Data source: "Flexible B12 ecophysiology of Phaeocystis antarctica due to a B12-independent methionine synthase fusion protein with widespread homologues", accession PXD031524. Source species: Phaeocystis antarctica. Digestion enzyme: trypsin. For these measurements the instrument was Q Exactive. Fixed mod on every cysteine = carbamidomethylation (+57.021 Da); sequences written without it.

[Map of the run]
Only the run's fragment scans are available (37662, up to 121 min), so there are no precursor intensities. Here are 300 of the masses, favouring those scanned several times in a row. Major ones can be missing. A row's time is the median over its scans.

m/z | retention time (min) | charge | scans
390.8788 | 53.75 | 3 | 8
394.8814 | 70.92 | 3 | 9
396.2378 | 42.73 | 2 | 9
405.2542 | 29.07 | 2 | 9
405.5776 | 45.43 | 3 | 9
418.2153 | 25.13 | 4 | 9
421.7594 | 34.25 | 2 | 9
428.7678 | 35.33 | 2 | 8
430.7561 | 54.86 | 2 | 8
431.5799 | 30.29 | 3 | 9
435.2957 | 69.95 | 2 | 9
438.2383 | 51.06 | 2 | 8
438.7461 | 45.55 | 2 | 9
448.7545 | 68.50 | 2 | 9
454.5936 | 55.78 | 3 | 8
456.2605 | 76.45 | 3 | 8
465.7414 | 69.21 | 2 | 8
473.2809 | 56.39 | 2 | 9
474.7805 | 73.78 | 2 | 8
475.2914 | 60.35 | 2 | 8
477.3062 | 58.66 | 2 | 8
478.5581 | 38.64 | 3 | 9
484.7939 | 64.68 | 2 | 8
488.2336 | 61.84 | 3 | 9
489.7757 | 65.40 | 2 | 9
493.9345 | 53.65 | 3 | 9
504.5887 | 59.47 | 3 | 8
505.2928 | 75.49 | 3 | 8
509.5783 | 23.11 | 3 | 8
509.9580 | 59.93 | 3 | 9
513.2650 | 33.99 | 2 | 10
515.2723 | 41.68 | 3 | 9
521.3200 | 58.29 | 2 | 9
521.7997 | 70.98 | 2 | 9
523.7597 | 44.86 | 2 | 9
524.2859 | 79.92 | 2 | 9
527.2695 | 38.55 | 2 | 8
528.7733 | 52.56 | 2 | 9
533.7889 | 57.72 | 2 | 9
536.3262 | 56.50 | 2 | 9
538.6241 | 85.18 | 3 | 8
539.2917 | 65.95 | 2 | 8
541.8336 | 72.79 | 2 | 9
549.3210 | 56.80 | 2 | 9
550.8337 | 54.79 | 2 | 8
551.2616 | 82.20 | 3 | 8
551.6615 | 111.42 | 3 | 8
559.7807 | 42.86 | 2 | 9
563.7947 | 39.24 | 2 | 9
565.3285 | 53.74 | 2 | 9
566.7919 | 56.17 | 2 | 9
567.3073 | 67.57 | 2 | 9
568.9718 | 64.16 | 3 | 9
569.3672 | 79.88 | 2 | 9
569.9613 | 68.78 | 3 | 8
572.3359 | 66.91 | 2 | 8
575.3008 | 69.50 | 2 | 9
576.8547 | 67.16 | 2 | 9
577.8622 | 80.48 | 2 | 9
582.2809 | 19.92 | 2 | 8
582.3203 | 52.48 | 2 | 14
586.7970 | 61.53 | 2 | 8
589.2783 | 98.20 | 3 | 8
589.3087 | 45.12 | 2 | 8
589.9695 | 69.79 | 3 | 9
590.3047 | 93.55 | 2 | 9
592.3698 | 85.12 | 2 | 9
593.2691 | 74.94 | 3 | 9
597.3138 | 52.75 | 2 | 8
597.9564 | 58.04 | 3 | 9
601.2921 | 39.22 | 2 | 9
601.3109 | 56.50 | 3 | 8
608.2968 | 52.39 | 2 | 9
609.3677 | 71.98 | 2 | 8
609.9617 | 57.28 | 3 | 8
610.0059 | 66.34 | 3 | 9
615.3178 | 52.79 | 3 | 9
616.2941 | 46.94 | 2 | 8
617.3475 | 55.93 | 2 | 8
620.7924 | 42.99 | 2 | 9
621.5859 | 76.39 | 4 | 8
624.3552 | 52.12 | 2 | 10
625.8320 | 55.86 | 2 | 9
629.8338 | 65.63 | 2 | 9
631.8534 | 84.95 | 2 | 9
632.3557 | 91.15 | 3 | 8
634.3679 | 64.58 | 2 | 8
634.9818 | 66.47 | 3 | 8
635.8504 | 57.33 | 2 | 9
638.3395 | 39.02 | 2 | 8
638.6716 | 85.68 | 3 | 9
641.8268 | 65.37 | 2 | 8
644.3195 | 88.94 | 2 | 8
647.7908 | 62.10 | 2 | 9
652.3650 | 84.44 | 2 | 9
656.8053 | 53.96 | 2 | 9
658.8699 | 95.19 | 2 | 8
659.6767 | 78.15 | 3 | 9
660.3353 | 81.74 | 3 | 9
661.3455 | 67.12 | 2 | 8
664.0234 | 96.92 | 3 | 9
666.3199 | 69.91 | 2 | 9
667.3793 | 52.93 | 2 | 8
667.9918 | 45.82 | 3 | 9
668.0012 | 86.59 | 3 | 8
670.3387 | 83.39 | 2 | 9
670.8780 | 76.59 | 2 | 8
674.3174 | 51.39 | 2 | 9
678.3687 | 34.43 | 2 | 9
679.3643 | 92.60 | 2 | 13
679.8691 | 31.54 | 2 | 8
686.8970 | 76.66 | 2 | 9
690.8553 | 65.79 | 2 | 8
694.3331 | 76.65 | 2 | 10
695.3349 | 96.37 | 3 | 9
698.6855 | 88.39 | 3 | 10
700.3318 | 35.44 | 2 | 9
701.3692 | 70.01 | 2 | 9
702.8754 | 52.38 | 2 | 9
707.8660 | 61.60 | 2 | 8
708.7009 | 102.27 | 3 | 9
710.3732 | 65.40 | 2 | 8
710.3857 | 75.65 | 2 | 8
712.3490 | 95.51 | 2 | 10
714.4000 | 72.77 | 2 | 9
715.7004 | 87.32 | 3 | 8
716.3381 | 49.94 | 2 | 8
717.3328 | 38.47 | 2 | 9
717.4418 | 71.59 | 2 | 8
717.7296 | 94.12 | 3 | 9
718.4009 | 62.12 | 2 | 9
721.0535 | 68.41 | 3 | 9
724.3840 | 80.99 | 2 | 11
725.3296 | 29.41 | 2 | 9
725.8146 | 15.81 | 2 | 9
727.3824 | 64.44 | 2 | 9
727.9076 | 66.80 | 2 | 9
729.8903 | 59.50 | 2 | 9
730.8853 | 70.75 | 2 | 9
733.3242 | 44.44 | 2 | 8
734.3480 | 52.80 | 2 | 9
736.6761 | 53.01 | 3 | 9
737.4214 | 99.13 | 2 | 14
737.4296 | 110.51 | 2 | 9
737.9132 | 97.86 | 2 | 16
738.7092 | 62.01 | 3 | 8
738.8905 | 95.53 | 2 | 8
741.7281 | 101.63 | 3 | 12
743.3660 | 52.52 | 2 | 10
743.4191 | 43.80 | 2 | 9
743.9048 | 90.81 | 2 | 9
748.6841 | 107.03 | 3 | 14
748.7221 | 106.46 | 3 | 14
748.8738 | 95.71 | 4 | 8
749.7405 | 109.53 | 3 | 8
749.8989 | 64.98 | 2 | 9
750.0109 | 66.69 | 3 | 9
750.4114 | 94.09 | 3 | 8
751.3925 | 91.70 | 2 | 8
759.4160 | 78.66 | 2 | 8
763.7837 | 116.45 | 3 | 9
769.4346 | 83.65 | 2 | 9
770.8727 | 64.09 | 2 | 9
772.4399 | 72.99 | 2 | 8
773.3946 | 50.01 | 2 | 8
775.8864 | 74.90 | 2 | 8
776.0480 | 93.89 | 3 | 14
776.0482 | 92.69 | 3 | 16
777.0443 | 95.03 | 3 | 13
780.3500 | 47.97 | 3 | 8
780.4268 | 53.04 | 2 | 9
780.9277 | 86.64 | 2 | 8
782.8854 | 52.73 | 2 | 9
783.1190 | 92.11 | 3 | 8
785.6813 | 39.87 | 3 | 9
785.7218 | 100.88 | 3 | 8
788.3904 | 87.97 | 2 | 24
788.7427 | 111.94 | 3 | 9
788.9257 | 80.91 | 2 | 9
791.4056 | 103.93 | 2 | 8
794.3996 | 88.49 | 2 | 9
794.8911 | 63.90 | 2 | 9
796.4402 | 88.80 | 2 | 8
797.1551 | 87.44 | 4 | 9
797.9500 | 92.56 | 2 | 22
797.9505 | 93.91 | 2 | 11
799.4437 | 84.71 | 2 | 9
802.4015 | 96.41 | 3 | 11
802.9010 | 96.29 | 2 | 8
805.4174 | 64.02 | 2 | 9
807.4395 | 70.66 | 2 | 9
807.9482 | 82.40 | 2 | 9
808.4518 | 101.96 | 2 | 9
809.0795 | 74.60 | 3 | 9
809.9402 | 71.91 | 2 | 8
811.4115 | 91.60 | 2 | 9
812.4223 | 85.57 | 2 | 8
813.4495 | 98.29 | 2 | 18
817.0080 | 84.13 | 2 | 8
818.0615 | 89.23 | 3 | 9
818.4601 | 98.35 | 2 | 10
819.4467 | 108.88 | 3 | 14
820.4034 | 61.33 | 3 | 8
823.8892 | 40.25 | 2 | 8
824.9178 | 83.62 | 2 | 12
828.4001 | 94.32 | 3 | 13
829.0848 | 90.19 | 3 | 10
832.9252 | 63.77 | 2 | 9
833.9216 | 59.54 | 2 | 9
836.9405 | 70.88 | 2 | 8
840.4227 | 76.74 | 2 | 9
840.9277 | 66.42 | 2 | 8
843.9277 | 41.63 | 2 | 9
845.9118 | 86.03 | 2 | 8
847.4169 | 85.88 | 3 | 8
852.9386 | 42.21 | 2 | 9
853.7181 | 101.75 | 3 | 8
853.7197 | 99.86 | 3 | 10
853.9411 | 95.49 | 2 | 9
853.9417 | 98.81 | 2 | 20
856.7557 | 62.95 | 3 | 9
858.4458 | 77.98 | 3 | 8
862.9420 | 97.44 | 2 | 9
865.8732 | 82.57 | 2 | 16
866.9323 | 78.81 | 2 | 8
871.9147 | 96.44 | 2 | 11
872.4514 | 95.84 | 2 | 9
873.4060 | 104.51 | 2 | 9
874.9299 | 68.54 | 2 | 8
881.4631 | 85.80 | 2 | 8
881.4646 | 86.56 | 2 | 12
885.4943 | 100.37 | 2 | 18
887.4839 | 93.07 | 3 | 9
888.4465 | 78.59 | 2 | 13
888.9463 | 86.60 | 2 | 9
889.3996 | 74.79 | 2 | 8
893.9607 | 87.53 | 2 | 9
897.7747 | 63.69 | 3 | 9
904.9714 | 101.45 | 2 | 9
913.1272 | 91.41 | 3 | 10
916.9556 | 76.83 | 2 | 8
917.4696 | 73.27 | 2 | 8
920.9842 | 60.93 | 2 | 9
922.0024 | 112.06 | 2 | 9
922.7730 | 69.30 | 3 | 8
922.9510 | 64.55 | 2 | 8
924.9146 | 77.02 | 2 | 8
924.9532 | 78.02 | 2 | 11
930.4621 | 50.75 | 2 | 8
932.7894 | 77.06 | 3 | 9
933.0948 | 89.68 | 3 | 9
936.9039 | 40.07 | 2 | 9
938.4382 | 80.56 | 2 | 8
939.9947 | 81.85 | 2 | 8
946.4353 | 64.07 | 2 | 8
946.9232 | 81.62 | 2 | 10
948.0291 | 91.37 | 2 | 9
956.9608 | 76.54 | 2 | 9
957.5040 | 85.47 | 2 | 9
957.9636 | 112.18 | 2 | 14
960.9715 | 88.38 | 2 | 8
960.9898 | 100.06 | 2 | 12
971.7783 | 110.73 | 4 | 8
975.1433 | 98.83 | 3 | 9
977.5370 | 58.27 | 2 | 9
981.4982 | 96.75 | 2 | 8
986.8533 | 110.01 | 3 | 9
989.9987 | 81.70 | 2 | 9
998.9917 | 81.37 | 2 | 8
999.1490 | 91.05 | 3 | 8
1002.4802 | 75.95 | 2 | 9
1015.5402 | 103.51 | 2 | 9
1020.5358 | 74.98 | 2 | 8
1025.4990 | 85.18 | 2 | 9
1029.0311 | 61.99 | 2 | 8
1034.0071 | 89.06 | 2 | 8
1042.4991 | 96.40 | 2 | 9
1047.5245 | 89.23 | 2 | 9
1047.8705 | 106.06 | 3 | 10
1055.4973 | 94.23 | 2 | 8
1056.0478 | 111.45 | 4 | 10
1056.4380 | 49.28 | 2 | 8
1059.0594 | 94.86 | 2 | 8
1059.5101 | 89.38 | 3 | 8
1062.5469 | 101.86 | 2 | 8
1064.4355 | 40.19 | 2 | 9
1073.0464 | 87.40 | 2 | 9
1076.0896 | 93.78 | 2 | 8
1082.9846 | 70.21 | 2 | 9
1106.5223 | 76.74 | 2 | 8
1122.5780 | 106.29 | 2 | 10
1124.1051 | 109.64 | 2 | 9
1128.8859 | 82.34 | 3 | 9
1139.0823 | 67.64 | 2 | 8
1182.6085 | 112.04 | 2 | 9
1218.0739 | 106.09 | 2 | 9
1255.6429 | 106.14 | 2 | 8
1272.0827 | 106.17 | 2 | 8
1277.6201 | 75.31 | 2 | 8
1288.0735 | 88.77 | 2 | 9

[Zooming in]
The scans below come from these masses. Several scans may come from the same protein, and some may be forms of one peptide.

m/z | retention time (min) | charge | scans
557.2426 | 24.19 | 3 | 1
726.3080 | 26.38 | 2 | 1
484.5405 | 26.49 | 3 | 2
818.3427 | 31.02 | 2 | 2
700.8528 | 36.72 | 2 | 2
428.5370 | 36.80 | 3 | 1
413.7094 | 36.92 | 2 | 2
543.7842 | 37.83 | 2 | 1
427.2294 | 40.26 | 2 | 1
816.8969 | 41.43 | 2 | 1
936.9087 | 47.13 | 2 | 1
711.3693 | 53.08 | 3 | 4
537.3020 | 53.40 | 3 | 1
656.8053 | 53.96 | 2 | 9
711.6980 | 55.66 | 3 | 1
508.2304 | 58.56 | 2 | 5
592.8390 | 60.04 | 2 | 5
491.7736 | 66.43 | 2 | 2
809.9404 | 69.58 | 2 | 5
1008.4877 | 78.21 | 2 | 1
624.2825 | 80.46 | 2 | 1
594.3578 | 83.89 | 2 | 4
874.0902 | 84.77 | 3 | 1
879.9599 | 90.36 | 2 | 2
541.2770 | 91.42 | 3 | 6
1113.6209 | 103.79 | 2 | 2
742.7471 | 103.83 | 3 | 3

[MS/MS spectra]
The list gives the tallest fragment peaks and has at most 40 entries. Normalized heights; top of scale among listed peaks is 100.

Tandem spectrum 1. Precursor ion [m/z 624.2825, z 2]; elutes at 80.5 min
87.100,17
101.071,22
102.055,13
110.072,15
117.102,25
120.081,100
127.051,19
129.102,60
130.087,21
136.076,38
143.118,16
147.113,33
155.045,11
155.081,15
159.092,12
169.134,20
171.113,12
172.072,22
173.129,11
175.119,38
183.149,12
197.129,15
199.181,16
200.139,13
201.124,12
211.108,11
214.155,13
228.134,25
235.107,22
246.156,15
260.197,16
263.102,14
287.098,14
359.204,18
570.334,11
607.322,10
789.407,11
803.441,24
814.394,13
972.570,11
Potential peptides: {"GNDFEDYFLK": "secure"}
Protein: RNA helicase (PANT1444_LOCUS2708, A0A7S0E439)
Peak identities: 102.055 E immonium | 120.081 F immonium | 129.102 y1-H2O | 130.087 y1-NH3 | 136.076 Y immonium | 147.113 y1 | 155.045 b2-NH3 | 172.072 b2 | 260.197 y2 | 287.098 b3 | 570.334 y4 | 814.394 y6

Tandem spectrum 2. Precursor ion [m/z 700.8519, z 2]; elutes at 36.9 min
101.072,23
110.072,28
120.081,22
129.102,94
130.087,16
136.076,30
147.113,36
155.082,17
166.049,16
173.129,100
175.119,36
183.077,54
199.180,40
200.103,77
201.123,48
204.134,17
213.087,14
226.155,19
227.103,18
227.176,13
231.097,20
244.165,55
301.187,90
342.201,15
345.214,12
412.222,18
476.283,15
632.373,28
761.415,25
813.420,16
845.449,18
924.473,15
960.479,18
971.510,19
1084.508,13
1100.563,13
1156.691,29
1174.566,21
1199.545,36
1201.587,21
Potential peptides: {"AQTEGELELEPGK": "secure"}
Protein: DUF4399 domain-containing protein (PANT1444_LOCUS18230, A0A7S0HYU8)
Peak identities: 101.072 Q immonium | 129.102 y1-H2O | 130.087 y1-NH3 | 147.113 y1 | 183.077 b2-NH3 | 200.103 b2 | 204.134 y2 | 301.187 y3 | 412.222 y4-H2O | 971.510 y9 | 1201.587 y11
Another precursor seems to contribute: IIDVDQGLKEDR, charge 2, m/z 700.88; its peaks: 175.119 y1 | 227.176 b2 | 342.201 b3 | 845.449 y7 | 960.479 y8 | 1174.566 y10

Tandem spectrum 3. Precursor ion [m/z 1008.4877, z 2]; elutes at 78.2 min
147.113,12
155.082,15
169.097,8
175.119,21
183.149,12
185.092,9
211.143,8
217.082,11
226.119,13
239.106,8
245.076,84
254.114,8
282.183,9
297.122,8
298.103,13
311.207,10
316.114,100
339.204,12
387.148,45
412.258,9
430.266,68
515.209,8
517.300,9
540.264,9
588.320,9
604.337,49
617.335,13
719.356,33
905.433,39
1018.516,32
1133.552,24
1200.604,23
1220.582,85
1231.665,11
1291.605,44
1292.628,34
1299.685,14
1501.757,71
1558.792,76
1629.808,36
Potential peptides: {"DEAAAGPLASDIWDSSPSVK": "secure"}
Protein: Uncharacterized protein (PANT1444_LOCUS11869, A0A7S0HR61)
Peak identities: 147.113 y1 | 155.082 int. GP | 183.149 int. PL-CO | 185.092 int. SP | 211.143 int. PL | 217.082 a2 | 226.119 int. AGP | 245.076 b2 | 282.183 int. PLA | 298.103 b3-H2O | 316.114 b3 | 339.204 int. AGPL | 387.148 b4 | 412.258 y4-H2O | 430.266 y4 | 515.209 b6 | 517.300 y5 | 604.337 y6 | 719.356 y7 | 905.433 y8 | 1018.516 y9 | 1133.552 y10 | 1220.582 y11 | 1291.605 y12 | 1501.757 y14 | 1558.792 y15 | 1629.808 y16

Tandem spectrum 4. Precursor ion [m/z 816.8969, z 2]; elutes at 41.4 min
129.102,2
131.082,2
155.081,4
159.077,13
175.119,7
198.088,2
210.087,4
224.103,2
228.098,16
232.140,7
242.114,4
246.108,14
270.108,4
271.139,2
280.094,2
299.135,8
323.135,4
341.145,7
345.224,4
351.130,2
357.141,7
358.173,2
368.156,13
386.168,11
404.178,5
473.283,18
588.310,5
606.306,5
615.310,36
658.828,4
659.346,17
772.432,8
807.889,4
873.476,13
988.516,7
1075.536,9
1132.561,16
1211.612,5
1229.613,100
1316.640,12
Potential peptides: {"TGSASPGSDTLADQLGR": "secure"}
Protein: Protein kinase domain-containing protein (PANT1444_LOCUS2288, A0A7S0E308)
Peak identities: 131.082 a2 | 155.081 int. PG | 159.077 b2 | 175.119 y1 | 224.103 int. SPG-H2O | 228.098 b3-H2O | 232.140 y2 | 242.114 int. SPG | 246.108 b3 | 299.135 b4-H2O | 345.224 y3 | 357.141 int. PGSD | 386.168 b5-H2O | 404.178 b5 | 473.283 y4 | 588.310 y5 | 606.306 y12-H2O++ | 615.310 y12++ | 658.828 y13++ | 659.346 y6 | 772.432 y7 | 807.889 prec-H2O++ | 873.476 y8 | 1075.536 y10 | 1132.561 y11 | 1211.612 y12-H2O | 1229.613 y12 | 1316.640 y13

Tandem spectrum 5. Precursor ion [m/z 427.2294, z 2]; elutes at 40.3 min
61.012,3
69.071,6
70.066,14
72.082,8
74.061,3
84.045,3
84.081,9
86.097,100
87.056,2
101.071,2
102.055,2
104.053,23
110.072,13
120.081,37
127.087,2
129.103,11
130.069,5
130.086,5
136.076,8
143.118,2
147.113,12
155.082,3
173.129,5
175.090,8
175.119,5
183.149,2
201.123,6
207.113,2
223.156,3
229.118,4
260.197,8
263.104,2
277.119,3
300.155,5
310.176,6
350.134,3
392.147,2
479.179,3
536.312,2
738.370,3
Potential peptides: {"MADILYK": "probable"}
Protein: CbbX (cbbX, G9FI56)
Peak identities: 84.081 K-NH3 immonium | 86.097 L/I immonium | 104.053 M immonium | 129.103 y1-H2O | 130.086 y1-NH3 | 136.076 Y immonium | 147.113 y1 | 175.090 a2 | 201.123 int. DI-CO | 229.118 int. DI | 300.155 int. ADI | 310.176 y2

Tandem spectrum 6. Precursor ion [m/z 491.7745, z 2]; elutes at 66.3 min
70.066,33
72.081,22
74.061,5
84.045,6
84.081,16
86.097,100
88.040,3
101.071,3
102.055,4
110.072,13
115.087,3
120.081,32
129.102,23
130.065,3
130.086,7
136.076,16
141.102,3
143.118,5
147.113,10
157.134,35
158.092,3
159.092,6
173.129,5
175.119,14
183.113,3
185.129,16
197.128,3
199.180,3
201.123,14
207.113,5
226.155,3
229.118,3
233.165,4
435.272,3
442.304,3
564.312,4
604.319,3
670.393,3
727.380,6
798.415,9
Potential peptides: {"ALAYEFLR": "secure"}
Protein: RNA helicase (PANT1444_LOCUS19060, A0A7S0I0V4)
Peak identities: 84.045 E-H2O immonium | 86.097 L/I immonium | 102.055 E immonium | 120.081 F immonium | 136.076 Y immonium | 157.134 a2 | 158.092 y1-NH3 | 175.119 y1 | 185.129 b2 | 435.272 y3 | 564.312 y4 | 727.380 y5 | 798.415 y6

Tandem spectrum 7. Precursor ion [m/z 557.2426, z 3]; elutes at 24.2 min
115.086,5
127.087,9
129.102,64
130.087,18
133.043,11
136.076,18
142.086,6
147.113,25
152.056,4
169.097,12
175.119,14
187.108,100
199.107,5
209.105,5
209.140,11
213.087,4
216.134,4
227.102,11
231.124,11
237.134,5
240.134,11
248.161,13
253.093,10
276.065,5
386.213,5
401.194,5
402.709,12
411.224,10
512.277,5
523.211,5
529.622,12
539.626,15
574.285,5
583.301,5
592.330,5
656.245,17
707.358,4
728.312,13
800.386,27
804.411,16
Potential peptides: {"DVCDKHDPEYYTK": "secure"}
Protein: coproporphyrinogen oxidase (PANT1444_LOCUS7953, A0A7S0EH10)
Peak identities: 129.102 y1-H2O | 130.087 y1-NH3 | 133.043 C(cam) immonium | 136.076 Y immonium | 147.113 y1 | 187.108 a2 | 199.107 int. PE-CO | 213.087 int. DP | 227.102 int. PE | 248.161 y2 | 253.093 int. HD | 276.065 int. CD | 411.224 y3 | 574.285 y4 | 728.312 y11++ | 800.386 y6

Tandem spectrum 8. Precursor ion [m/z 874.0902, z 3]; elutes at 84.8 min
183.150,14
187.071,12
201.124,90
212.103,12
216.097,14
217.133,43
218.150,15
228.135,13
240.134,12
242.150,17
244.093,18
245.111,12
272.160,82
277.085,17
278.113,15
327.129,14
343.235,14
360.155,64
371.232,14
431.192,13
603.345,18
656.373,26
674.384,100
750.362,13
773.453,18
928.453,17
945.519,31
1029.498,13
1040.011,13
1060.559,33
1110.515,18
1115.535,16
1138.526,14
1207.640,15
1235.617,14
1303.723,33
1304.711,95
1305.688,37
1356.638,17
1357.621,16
Potential peptides: {"TVAVYNTGSM[+15.9949]EFPFDATVANTGLAK": "probable"}
Protein: Uncharacterized protein (PANT1444_LOCUS11869, A0A7S0HR61)
Peak identities: 187.071 int. DA | 201.124 b2 | 216.097 int. NT | 218.150 y2 | 242.150 int. GLA | 272.160 b3 | 277.085 int. M[+15.9949]E | 278.113 int. YN | 343.235 a4 | 360.155 int. PFD | 371.232 b4 | 431.192 int. PFDA | 603.345 y6 | 656.373 y7-H2O | 674.384 y7 | 773.453 y8 | 1060.559 y11 | 1207.640 y12

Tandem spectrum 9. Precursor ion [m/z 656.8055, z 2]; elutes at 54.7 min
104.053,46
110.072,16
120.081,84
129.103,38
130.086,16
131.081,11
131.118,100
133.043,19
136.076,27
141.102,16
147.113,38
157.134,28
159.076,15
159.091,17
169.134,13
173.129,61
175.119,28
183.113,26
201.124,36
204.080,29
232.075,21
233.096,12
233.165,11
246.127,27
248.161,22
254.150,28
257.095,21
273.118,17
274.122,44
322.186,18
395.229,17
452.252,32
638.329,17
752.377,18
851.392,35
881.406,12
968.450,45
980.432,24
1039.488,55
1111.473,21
Potential peptides: {"SLMEGEDVEFR via the M+1 peak": "secure"}
Protein: CSD domain-containing protein (PANT1444_LOCUS8356, A0A7S0EH47)
Peak identities: 104.053 M immonium | 120.081 F immonium | 173.129 a2 | 175.119 y1 | 183.113 b2-H2O | 201.124 b2 | 322.186 y2 | 851.392 y7 | 980.432 y8 | 1111.473 y9

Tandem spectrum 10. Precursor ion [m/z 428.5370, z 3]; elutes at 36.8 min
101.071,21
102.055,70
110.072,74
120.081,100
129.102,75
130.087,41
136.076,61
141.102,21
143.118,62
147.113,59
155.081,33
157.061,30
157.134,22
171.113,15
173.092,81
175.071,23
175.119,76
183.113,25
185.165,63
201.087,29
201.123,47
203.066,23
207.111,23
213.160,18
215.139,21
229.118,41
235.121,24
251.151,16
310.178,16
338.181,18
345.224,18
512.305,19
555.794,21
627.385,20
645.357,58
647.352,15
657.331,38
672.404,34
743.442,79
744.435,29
Potential peptides: {"AESDSFSHLYK": "probable"}
Protein: Calreticulin (PANT1444_LOCUS4700, A0A7S0HGS6)
Peak identities: 102.055 E immonium | 110.072 H immonium | 120.081 F immonium | 129.102 y1-H2O | 130.087 y1-NH3 | 136.076 Y immonium | 147.113 y1 | 173.092 a2 | 201.087 b2 | 310.178 y2 | 338.181 int. SHL | 647.352 y5

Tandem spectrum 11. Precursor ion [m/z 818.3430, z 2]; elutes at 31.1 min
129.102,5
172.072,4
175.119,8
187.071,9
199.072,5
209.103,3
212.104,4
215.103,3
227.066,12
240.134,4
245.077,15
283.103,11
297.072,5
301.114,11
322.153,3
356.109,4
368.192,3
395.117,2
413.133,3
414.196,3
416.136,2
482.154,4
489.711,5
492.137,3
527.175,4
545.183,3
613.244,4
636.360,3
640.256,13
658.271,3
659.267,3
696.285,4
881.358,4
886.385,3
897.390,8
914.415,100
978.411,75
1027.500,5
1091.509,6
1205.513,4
Potential peptides: {"EDEGNLPNANMEM[+15.9949]R": "probable", "EDEGNLPNANM[+15.9949]EMR": "outside chance"}
The peaks do not settle the modification site.
Protein: coproporphyrinogen oxidase (PANT1444_LOCUS7953, A0A7S0EH10)
Peak identities for the first candidate: 172.072 int. GN | 175.119 y1 | 187.071 int. EG | 212.104 int. PN | 227.066 b2-H2O | 245.077 b2 | 283.103 int. EGN-H2O | 301.114 int. EGN | 322.153 y2 | 356.109 b3-H2O | 413.133 b4-H2O | 414.196 int. EGNL | 489.711 y8++ | 527.175 b5-H2O | 545.183 b5 | 640.256 b6-H2O | 658.271 b6 | 696.285 y5 | 881.358 y7 | 914.415 y8-CH4SO | 978.411 y8 | 1027.500 y9-CH4SO | 1091.509 y9

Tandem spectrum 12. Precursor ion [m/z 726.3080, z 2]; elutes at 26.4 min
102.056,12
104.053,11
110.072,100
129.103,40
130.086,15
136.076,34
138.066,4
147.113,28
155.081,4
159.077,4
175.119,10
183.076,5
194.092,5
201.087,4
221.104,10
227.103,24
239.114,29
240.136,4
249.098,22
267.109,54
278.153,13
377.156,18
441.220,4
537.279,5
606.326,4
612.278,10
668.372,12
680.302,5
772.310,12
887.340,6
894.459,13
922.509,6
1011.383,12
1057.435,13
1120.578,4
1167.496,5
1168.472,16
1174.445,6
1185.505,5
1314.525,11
Potential peptides: {"HEQGIDCGGGYMK": "secure"}
Protein: Calreticulin (PANT1444_LOCUS4700, A0A7S0HGS6)
Peak identities: 102.056 E immonium | 104.053 M immonium | 110.072 H immonium | 129.103 y1-H2O | 130.086 y1-NH3 | 136.076 Y immonium | 147.113 y1 | 239.114 a2 | 249.098 b2-H2O | 267.109 b2 | 278.153 y2 | 377.156 b3-H2O | 441.220 y3 | 612.278 y6 | 680.302 b6 | 772.310 y7 | 887.340 y8 | 1011.383 b10 | 1057.435 y10 | 1167.496 y11-H2O | 1168.472 y11-NH3 | 1174.445 b11 | 1185.505 y11 | 1314.525 y12

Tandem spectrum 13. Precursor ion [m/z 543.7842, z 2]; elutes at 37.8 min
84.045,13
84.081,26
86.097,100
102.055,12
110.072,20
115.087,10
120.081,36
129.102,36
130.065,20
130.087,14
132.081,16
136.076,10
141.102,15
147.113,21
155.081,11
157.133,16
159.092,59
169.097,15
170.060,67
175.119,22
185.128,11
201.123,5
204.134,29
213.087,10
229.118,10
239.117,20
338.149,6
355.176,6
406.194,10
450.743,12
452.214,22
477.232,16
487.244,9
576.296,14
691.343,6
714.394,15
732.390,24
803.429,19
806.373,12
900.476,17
Potential peptides: {"WPAGVVASDGK": "secure"}
Protein: CSD domain-containing protein (PANT1444_LOCUS8356, A0A7S0EH47)
Peak identities: 84.081 K-NH3 immonium | 129.102 y1-H2O | 130.087 y1-NH3 | 147.113 y1 | 159.092 W immonium | 204.134 y2 | 239.117 y5++ | 355.176 b3 | 406.194 y4 | 450.743 y10++ | 477.232 y5 | 576.296 y6 | 732.390 y8 | 803.429 y9 | 900.476 y10

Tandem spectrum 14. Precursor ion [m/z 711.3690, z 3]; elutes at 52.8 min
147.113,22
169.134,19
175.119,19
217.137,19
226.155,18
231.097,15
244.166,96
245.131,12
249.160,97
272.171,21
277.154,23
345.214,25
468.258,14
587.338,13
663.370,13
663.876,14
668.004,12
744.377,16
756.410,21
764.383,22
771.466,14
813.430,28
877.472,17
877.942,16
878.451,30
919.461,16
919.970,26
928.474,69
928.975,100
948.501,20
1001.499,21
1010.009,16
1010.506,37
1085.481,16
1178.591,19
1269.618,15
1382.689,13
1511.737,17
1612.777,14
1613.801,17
Potential peptides: {"IYTENGESRPVDAIIETPK": "secure"}
Protein: Uncharacterized protein (PANT1444_LOCUS11869, A0A7S0HR61)
Peak identities: 147.113 y1 | 226.155 y2-H2O | 231.097 int. TE | 244.166 y2 | 249.160 a2 | 277.154 b2 | 345.214 y3 | 468.258 int. RPVD | 587.338 y5 | 663.370 y12++ | 663.876 y12++ iso1 | 756.410 y14++ | 764.383 b14-H2O++ | 771.466 y7 | 813.430 y15++ | 877.942 y16++ | 878.451 y16++ iso1 | 919.461 y17-H2O++ | 919.970 y17-NH3++ | 928.474 y17++ | 928.975 y17++ iso1 | 1001.499 y18-NH3++ | 1010.009 y18++ | 1010.506 y18++ iso1

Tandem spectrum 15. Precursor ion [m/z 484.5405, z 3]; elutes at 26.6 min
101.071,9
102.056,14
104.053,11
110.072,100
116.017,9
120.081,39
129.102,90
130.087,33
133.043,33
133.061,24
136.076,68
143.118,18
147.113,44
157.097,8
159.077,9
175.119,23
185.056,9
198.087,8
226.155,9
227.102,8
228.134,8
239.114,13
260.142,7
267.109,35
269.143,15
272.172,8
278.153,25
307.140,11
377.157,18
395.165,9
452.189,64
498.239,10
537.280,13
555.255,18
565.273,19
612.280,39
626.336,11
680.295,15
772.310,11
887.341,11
Same neutral mass as scan 12, in a different charge state and at about the same time. Recurring here: scan 12's b2, b6, y1, y2, y6, y7 and y8.
Potential peptides: {"HEQGIDCGGGYMK": "secure"}
Protein: Calreticulin (PANT1444_LOCUS4700, A0A7S0HGS6)
Peak identities: 101.071 Q immonium | 102.056 E immonium | 104.053 M immonium | 110.072 H immonium | 129.102 y1-H2O | 130.087 y1-NH3 | 133.043 C(cam) immonium | 136.076 Y immonium | 147.113 y1 | 198.087 b3++ | 239.114 a2 | 260.142 y2-H2O | 267.109 b2 | 278.153 y2 | 377.157 b3-H2O | 395.165 b3 | 452.189 b4 | 498.239 y4 | 537.280 a5 | 555.255 y5 | 565.273 b5 | 612.280 y6 | 680.295 b6 | 772.310 y7 | 887.341 y8

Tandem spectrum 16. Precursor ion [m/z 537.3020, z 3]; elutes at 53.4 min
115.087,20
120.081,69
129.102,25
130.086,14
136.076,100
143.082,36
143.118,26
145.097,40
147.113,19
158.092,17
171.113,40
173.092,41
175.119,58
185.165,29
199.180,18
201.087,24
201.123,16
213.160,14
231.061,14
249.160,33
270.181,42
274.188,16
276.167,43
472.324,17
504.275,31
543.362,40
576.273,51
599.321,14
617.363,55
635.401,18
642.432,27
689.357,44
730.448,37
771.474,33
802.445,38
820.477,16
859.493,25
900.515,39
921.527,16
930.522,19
Potential peptides: {"YLNAVQTNAPHLLR": "probable"}
Protein: PCI domain-containing protein (PANT1444_LOCUS16650, A0A7S0HRL9)
Peak identities: 136.076 Y immonium | 158.092 y1-NH3 | 175.119 y1 | 249.160 a2 | 635.401 y5 | 689.357 b6 | 820.477 y7 | 921.527 y8

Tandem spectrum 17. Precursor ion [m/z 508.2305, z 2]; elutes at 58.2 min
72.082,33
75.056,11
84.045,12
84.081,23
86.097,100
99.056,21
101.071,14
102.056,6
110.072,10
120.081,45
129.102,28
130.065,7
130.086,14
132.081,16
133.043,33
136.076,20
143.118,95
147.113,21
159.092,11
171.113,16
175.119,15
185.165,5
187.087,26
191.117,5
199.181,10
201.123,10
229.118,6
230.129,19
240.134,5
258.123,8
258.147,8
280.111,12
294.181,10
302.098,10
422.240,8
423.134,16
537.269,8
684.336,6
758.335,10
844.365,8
Potential peptides: {"AWADDYFK": "probable"}
Protein: coproporphyrinogen oxidase (PANT1444_LOCUS7953, A0A7S0EH10)
Peak identities: 84.081 K-NH3 immonium | 120.081 F immonium | 129.102 y1-H2O | 130.086 y1-NH3 | 136.076 Y immonium | 147.113 y1 | 159.092 W immonium | 230.129 a2 | 258.123 b2 | 294.181 y2 | 302.098 int. ADD | 758.335 y6

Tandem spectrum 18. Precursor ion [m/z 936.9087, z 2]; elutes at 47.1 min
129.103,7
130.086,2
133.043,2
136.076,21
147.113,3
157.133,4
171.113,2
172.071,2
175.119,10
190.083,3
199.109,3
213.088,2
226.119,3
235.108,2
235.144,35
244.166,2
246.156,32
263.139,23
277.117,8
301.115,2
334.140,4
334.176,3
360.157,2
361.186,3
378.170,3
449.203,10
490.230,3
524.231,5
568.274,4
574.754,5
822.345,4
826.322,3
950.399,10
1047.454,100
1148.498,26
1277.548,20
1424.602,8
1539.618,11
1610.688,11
Potential peptides: {"YVADFETPGACTAEDAR": "secure"}
Protein: MRH domain-containing protein (PANT1444_LOCUS568, A0A7S0DXN5)
Peak identities: 133.043 C(cam) immonium | 136.076 Y immonium | 171.113 int. VA | 175.119 y1 | 199.109 int. TP | 226.119 int. PGA | 235.144 a2 | 246.156 y2 | 263.139 b2 | 277.117 int. FE | 334.140 int. ADF | 334.176 b3 | 361.186 y3 | 449.203 b4 | 490.230 y4 | 524.231 y10++ | 574.754 y11++ | 822.345 y7 | 950.399 y9 | 1047.454 y10 | 1148.498 y11 | 1277.548 y12 | 1424.602 y13 | 1610.688 y15

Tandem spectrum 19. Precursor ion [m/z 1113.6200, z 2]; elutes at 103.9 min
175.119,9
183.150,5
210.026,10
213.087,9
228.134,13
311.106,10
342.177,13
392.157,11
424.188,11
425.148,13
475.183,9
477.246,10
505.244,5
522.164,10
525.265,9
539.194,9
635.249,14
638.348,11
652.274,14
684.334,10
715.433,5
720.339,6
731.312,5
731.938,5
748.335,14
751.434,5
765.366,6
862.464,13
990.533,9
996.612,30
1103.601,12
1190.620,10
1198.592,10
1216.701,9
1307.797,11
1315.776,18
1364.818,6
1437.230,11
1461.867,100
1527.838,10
Potential peptides: {"LNNYM[+15.9949]LPGPLTPLADQILVK": "probable"}
Protein: 20 kDa chaperonin, chloroplastic (PANT1444_LOCUS5317, A0A7S0E8L6)
Peak identities: 228.134 b2 | 311.106 int. YM[+15.9949] | 342.177 b3 | 392.157 int. NNY | 424.188 int. YM[+15.9949]L | 425.148 int. NYM[+15.9949] | 477.246 a4 | 505.244 b4 | 525.265 int. PLADQ | 539.194 int. NNYM[+15.9949] | 635.249 b5-NH3 | 638.348 int. PLADQI | 652.274 b5 | 715.433 y6 | 748.335 b6-NH3 | 765.366 b6 | 996.612 y9 | 1307.797 y12 | 1364.818 y13 | 1461.867 y14

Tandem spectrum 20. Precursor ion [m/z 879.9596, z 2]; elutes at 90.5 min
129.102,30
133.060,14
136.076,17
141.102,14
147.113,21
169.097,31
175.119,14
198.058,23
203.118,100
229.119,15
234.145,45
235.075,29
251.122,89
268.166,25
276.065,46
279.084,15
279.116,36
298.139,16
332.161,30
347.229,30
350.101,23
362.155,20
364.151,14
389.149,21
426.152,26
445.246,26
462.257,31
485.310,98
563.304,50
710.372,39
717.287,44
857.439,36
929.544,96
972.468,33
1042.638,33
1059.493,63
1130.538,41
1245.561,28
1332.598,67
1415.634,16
Potential peptides: {"DCLDNVIPAYLPAVAK": "probable"}
Protein: coproporphyrinogen oxidase (PANT1444_LOCUS7953, A0A7S0EH10)
Peak identities: 129.102 y1-H2O | 136.076 Y immonium | 147.113 y1 | 268.166 int. PAV | 276.065 b2 | 332.161 int. PAY | 389.149 b3 | 445.246 int. IPAY | 485.310 y5 | 717.287 b6 | 929.544 y9 | 1042.638 y10
Another precursor seems to contribute: FMM[+15.9949]SDASDFFTDLSK, charge 2, m/z 879.37; its peaks: 234.145 y2 | 279.116 b2 | 347.229 y3 | 426.152 b3 | 462.257 y4 | 563.304 y5 | 710.372 y6 | 857.439 y7 | 972.468 y8 | 1059.493 y9 | 1130.538 y10 | 1245.561 y11 | 1332.598 y12

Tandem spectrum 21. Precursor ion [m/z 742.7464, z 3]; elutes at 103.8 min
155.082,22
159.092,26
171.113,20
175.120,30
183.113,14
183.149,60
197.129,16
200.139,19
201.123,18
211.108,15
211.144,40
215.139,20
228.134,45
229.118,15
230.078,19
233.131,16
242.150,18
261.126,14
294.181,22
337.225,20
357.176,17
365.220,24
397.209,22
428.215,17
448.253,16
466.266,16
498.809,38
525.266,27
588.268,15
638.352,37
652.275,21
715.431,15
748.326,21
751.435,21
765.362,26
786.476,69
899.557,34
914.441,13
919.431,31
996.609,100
The same neutral mass as scan 19, at another charge and at about the same time. Shared peaks include that scan's b2, b5, b6, y6 and y9.
Potential peptides: {"LNNYM[+15.9949]LPGPLTPLADQILVK": "probable"}
Protein: 20 kDa chaperonin, chloroplastic (PANT1444_LOCUS5317, A0A7S0E8L6)
Peak identities: 155.082 int. PG | 183.149 int. LP-CO | 197.129 int. LT-H2O | 200.139 a2 | 211.108 b2-NH3 | 211.144 int. LP | 215.139 int. LT | 228.134 b2 | 233.131 int. M[+15.9949]L-CO | 242.150 int. QI | 261.126 int. M[+15.9949]L | 357.176 int. DQI | 365.220 int. LPGP | 397.209 int. PLAD | 428.215 int. LADQ | 466.266 int. PGPLT | 498.809 y9++ | 525.266 int. PLADQ | 638.352 int. PLADQI | 652.275 b5 | 715.431 y6 | 748.326 b6-NH3 | 765.362 b6 | 786.476 y7 | 899.557 y8 | 919.431 b8 | 996.609 y9

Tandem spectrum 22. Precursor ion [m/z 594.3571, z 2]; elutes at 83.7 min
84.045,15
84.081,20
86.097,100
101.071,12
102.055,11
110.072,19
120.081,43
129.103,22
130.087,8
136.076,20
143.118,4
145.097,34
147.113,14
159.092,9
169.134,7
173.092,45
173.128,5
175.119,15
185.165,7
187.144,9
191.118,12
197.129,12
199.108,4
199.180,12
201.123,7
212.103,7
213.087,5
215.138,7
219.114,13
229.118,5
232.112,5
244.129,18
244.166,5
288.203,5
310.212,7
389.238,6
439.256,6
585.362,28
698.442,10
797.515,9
Potential peptides: {"TAAFVIPVLEK": "secure"}
Protein: RNA helicase (PANT1444_LOCUS2708, A0A7S0E439)
Peak identities: 84.045 E-H2O immonium | 84.081 K-NH3 immonium | 86.097 L/I immonium | 102.055 E immonium | 120.081 F immonium | 129.103 y1-H2O | 130.087 y1-NH3 | 145.097 a2 | 147.113 y1 | 169.134 int. PV-CO | 173.092 b2 | 191.118 int. AF-CO | 197.129 int. PV | 219.114 int. AF | 244.129 b3 | 310.212 int. VIP | 389.238 y3 | 439.256 int. PVLE | 585.362 y5 | 698.442 y6 | 797.515 y7

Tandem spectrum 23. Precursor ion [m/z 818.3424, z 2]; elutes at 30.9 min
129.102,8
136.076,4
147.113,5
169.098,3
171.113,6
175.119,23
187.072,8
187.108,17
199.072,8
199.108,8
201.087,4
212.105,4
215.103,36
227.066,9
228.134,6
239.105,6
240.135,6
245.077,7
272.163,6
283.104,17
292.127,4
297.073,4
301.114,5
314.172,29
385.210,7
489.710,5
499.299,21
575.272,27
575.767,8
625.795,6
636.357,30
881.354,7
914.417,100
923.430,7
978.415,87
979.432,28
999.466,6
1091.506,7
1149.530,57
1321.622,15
Same precursor as scan 11 and at about the same time. A modification may sit on another residue here, which would move the fragments between the two sites. The peaks in common include that scan's b2, y1, y7, y8, y8++ and y9.
Potential peptides: {"EDEGNLPNANM[+15.9949]EMR": "uncertain", "EDEGNLPNANMEM[+15.9949]R": "outside chance"}
The peaks do not settle the modification site.
Protein: coproporphyrinogen oxidase (PANT1444_LOCUS7953, A0A7S0EH10)
Peak identities for the first candidate: 175.119 y1 | 227.066 b2-H2O | 245.077 b2 | 283.104 int. EGN-H2O | 301.114 int. EGN | 489.710 y8++ | 881.354 y7 | 914.417 y8-CH4SO | 978.415 y8 | 1091.506 y9

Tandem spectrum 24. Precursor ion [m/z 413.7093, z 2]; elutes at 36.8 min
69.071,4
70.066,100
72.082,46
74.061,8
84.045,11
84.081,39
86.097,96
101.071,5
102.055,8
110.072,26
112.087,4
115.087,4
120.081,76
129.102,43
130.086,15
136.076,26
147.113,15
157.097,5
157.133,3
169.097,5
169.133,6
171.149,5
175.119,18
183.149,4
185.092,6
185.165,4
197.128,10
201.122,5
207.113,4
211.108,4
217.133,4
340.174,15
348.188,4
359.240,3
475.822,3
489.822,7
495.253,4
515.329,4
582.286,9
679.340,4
Potential peptides: {"FPSFSNK": "secure"}
Protein: Calreticulin (PANT1444_LOCUS4700, A0A7S0HGS6)
Peak identities: 70.066 P immonium | 84.081 K-NH3 immonium | 120.081 F immonium | 129.102 y1-H2O | 130.086 y1-NH3 | 147.113 y1 | 217.133 a2 | 340.174 y6++ | 348.188 y3 | 495.253 y4 | 582.286 y5 | 679.340 y6

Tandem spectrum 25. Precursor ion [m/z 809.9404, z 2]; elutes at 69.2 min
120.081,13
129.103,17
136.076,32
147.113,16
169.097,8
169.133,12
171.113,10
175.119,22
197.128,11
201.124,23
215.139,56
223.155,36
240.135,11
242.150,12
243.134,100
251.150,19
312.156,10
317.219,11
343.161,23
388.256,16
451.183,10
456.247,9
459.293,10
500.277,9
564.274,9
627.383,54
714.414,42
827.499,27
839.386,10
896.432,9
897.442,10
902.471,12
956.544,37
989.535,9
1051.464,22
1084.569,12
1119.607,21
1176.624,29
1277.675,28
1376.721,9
Potential peptides: {"LEVTGYELSPAAAGLK": "secure"}
Protein: DUF4399 domain-containing protein (PANT1444_LOCUS18230, A0A7S0HYU8)
Peak identities: 129.103 y1-H2O | 136.076 Y immonium | 147.113 y1 | 169.097 int. PA | 171.113 int. GL | 201.124 int. VT | 215.139 a2 | 240.135 int. PAA | 242.150 int. AGL | 243.134 b2 | 317.219 y3 | 388.256 y4 | 451.183 int. TGYE | 459.293 y5 | 500.277 b5 | 627.383 y7 | 714.414 y8 | 827.499 y9 | 956.544 y10 | 1119.607 y11 | 1176.624 y12 | 1277.675 y13
Another precursor seems to contribute: DVQLIPDGACQFTR, charge 2, m/z 810.40; its peaks: 175.119 y1 | 343.161 b3 | 456.247 b4 | 839.386 y7 | 1051.464 y9

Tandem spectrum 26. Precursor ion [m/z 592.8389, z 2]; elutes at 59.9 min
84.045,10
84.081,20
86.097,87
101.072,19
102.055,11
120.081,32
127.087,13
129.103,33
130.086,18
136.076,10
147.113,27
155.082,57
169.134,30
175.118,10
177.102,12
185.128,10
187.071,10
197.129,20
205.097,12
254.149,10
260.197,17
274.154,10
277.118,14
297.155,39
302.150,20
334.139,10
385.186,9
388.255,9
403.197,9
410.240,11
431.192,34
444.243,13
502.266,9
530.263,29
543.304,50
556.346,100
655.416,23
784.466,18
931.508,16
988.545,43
Potential peptides: {"VPGFEVPAQIK": "secure"}
Protein: Glutathione transferase (PANT1444_LOCUS10887, A0A7S0ENP0)
Peak identities: 84.045 E-H2O immonium | 84.081 K-NH3 immonium | 86.097 L/I immonium | 101.072 Q immonium | 102.055 E immonium | 120.081 F immonium | 127.087 int. PG-CO | 129.103 y1-H2O | 130.086 y1-NH3 | 147.113 y1 | 155.082 int. PG | 169.134 a2 | 177.102 int. GF-CO | 197.129 b2 | 205.097 int. GF | 254.149 b3 | 260.197 y2 | 277.118 int. FE | 297.155 int. PAQ | 302.150 int. PGF | 334.139 int. GFE | 388.255 y3 | 410.240 int. PAQI | 431.192 int. PGFE | 502.266 a5 | 530.263 b5 | 543.304 y10++ | 556.346 y5 | 655.416 y6 | 784.466 y7 | 988.545 y9

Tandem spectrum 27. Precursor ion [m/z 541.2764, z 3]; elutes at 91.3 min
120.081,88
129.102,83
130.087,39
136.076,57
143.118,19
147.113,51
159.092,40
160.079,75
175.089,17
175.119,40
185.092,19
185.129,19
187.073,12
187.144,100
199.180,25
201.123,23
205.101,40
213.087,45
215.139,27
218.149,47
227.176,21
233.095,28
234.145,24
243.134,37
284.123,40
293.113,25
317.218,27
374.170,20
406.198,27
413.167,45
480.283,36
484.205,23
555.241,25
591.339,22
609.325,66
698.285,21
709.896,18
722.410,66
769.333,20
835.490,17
Potential peptides: {"MTPDAEAALLEYVAK": "secure"}
Protein: CbbX (cbbX, G9FI56)
Peak identities: 129.102 y1-H2O | 130.087 y1-NH3 | 136.076 Y immonium | 147.113 y1 | 201.123 y2-NH3 | 205.101 a2 | 218.149 y2 | 233.095 b2 | 284.123 int. PDA | 317.218 y3 | 406.198 int. LEY | 413.167 int. PDAE | 480.283 y4 | 484.205 int. PDAEA | 555.241 int. PDAEAA | 609.325 y5 | 698.285 b7-H2O | 722.410 y6 | 835.490 y7

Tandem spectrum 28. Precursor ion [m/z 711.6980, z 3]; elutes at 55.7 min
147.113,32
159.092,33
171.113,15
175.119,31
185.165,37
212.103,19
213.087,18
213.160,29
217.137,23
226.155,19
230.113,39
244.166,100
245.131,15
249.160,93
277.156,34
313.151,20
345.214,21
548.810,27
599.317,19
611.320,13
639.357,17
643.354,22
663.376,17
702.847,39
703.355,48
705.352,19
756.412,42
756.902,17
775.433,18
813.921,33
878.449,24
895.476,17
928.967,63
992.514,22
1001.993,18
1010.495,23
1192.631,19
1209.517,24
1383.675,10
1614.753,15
Relative to scan 14, this peptide measures about 0.99 Da heavier. Shared peaks include that scan's b2, y1, y2, y3, y12++ and y14++. Moved by the same mass, divided by the ion's charge: scan 14's y15++ to 813.921, y16++ to 878.449, y17++ to 928.967, y18++ to 1010.495.
Potential peptides: {"IYTEN[+0.9840]GESRPVDAIIETPK": "probable"}
Protein: Uncharacterized protein (PANT1444_LOCUS11869, A0A7S0HR61)
Peak identities: 147.113 y1 | 226.155 y2-H2O | 244.166 y2 | 249.160 a2 | 277.156 b2 | 345.214 y3 | 663.376 y12++ | 756.412 y14++ | 813.921 y15++ | 878.449 y16++ | 928.967 y17++ | 1001.993 y18-NH3++ | 1010.495 y18++

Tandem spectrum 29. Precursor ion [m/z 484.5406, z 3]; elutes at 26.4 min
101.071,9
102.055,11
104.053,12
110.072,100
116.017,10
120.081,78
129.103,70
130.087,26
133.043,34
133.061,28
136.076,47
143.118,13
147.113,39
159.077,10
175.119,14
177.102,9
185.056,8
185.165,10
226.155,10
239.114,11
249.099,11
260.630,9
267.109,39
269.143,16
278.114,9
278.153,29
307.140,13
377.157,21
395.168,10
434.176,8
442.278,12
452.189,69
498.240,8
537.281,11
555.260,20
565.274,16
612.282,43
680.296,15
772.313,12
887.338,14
Same precursor as scan 15 and at about the same time. Recurring here: that scan's b6, y1, y2, y4, y5, y6, y7 and y8.
Potential peptides: {"HEQGIDCGGGYMK": "secure"}
Protein: Calreticulin (PANT1444_LOCUS4700, A0A7S0HGS6)
Peak identities: 101.071 Q immonium | 102.055 E immonium | 104.053 M immonium | 110.072 H immonium | 129.103 y1-H2O | 130.087 y1-NH3 | 133.043 C(cam) immonium | 136.076 Y immonium | 147.113 y1 | 239.114 a2 | 249.099 b2-H2O | 267.109 b2 | 278.114 int. GGY | 278.153 y2 | 377.157 b3-H2O | 395.168 b3 | 434.176 b4-H2O | 452.189 b4 | 498.240 y4 | 537.281 a5 | 555.260 y5 | 565.274 b5 | 612.282 y6 | 680.296 b6 | 772.313 y7 | 887.338 y8

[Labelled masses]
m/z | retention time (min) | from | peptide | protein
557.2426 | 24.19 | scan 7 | DVCDKHDPEYYTK | coproporphyrinogen oxidase (A0A7S0EH10)
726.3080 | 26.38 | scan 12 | HEQGIDCGGGYMK | Calreticulin (A0A7S0HGS6)
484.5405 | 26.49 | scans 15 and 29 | HEQGIDCGGGYMK | Calreticulin (A0A7S0HGS6)
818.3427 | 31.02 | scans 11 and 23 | EDEGNLPNANMEM[+15.9949]R (site uncertain) | coproporphyrinogen oxidase (A0A7S0EH10)
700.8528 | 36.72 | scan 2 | AQTEGELELEPGK | DUF4399 domain-containing protein (A0A7S0HYU8)
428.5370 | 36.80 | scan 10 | AESDSFSHLYK | Calreticulin (A0A7S0HGS6)
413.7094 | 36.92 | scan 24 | FPSFSNK | Calreticulin (A0A7S0HGS6)
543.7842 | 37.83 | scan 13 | WPAGVVASDGK | CSD domain-containing protein (A0A7S0EH47)
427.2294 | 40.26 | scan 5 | MADILYK | cbbX
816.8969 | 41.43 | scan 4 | TGSASPGSDTLADQLGR | Protein kinase domain-containing protein (A0A7S0E308)
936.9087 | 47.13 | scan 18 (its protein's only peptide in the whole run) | YVADFETPGACTAEDAR | MRH domain-containing protein (A0A7S0DXN5) (rests on one peptide)
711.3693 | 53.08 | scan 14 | IYTENGESRPVDAIIETPK | Uncharacterized protein (A0A7S0HR61)
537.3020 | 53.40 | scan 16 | YLNAVQTNAPHLLR | PCI domain-containing protein (A0A7S0HRL9)
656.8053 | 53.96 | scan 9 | SLMEGEDVEFR via the M+1 peak | CSD domain-containing protein (A0A7S0EH47)
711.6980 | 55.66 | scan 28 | IYTEN[+0.9840]GESRPVDAIIETPK | Uncharacterized protein (A0A7S0HR61)
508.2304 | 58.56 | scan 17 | AWADDYFK | coproporphyrinogen oxidase (A0A7S0EH10)
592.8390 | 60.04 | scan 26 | VPGFEVPAQIK | Glutathione transferase (A0A7S0ENP0)
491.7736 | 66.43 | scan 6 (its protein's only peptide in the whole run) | ALAYEFLR | RNA helicase (A0A7S0I0V4) (rests on one peptide)
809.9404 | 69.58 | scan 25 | LEVTGYELSPAAAGLK | DUF4399 domain-containing protein (A0A7S0HYU8)
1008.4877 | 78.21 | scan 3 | DEAAAGPLASDIWDSSPSVK | Uncharacterized protein (A0A7S0HR61)
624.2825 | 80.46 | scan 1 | GNDFEDYFLK | RNA helicase (A0A7S0E439)
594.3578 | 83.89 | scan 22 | TAAFVIPVLEK | RNA helicase (A0A7S0E439)
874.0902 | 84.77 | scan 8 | TVAVYNTGSM[+15.9949]EFPFDATVANTGLAK | Uncharacterized protein (A0A7S0HR61)
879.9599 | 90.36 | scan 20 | DCLDNVIPAYLPAVAK | coproporphyrinogen oxidase (A0A7S0EH10)
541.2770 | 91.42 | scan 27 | MTPDAEAALLEYVAK | cbbX
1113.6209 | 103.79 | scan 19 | LNNYM[+15.9949]LPGPLTPLADQILVK | 20 kDa chaperonin, chloroplastic (A0A7S0E8L6)
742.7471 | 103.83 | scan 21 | LNNYM[+15.9949]LPGPLTPLADQILVK | 20 kDa chaperonin, chloroplastic (A0A7S0E8L6)

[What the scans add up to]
- Scans 1 and 22: 2 peptides of RNA helicase (PANT1444_LOCUS2708, A0A7S0E439). These scans cover residues 76-85 and 128-138 of its 448 residues.
- Scans 2 and 25: 2 peptides of DUF4399 domain-containing protein (PANT1444_LOCUS18230, A0A7S0HYU8). These scans cover residues 91-106 and 141-153 of its 183 residues.
- Scans 3, 8, 14 and 28: 3 peptides of Uncharacterized protein (PANT1444_LOCUS11869, A0A7S0HR61). These scans cover residues 54-73, 122-140 and 144-168 of its 288 residues.
- Scans 5 and 27: 2 peptides of CbbX (cbbX, G9FI56). These scans cover residues 81-87 and 218-232 of its 290 residues.
- Scans 7, 11, 17, 20 and 23: 4 peptides of coproporphyrinogen oxidase (PANT1444_LOCUS7953, A0A7S0EH10). These scans cover residues 84-97, 248-260, 263-270 and 302-317 of its 398 residues.
- Scans 9 and 13: 2 peptides of CSD domain-containing protein (PANT1444_LOCUS8356, A0A7S0EH47). These scans cover residues 100-110 and 150-160 of its 226 residues.
- Scans 10, 12, 15, 24 and 29: 3 peptides of Calreticulin (PANT1444_LOCUS4700, A0A7S0HGS6). These scans cover residues 86-92, 104-116 and 170-180 of its 405 residues.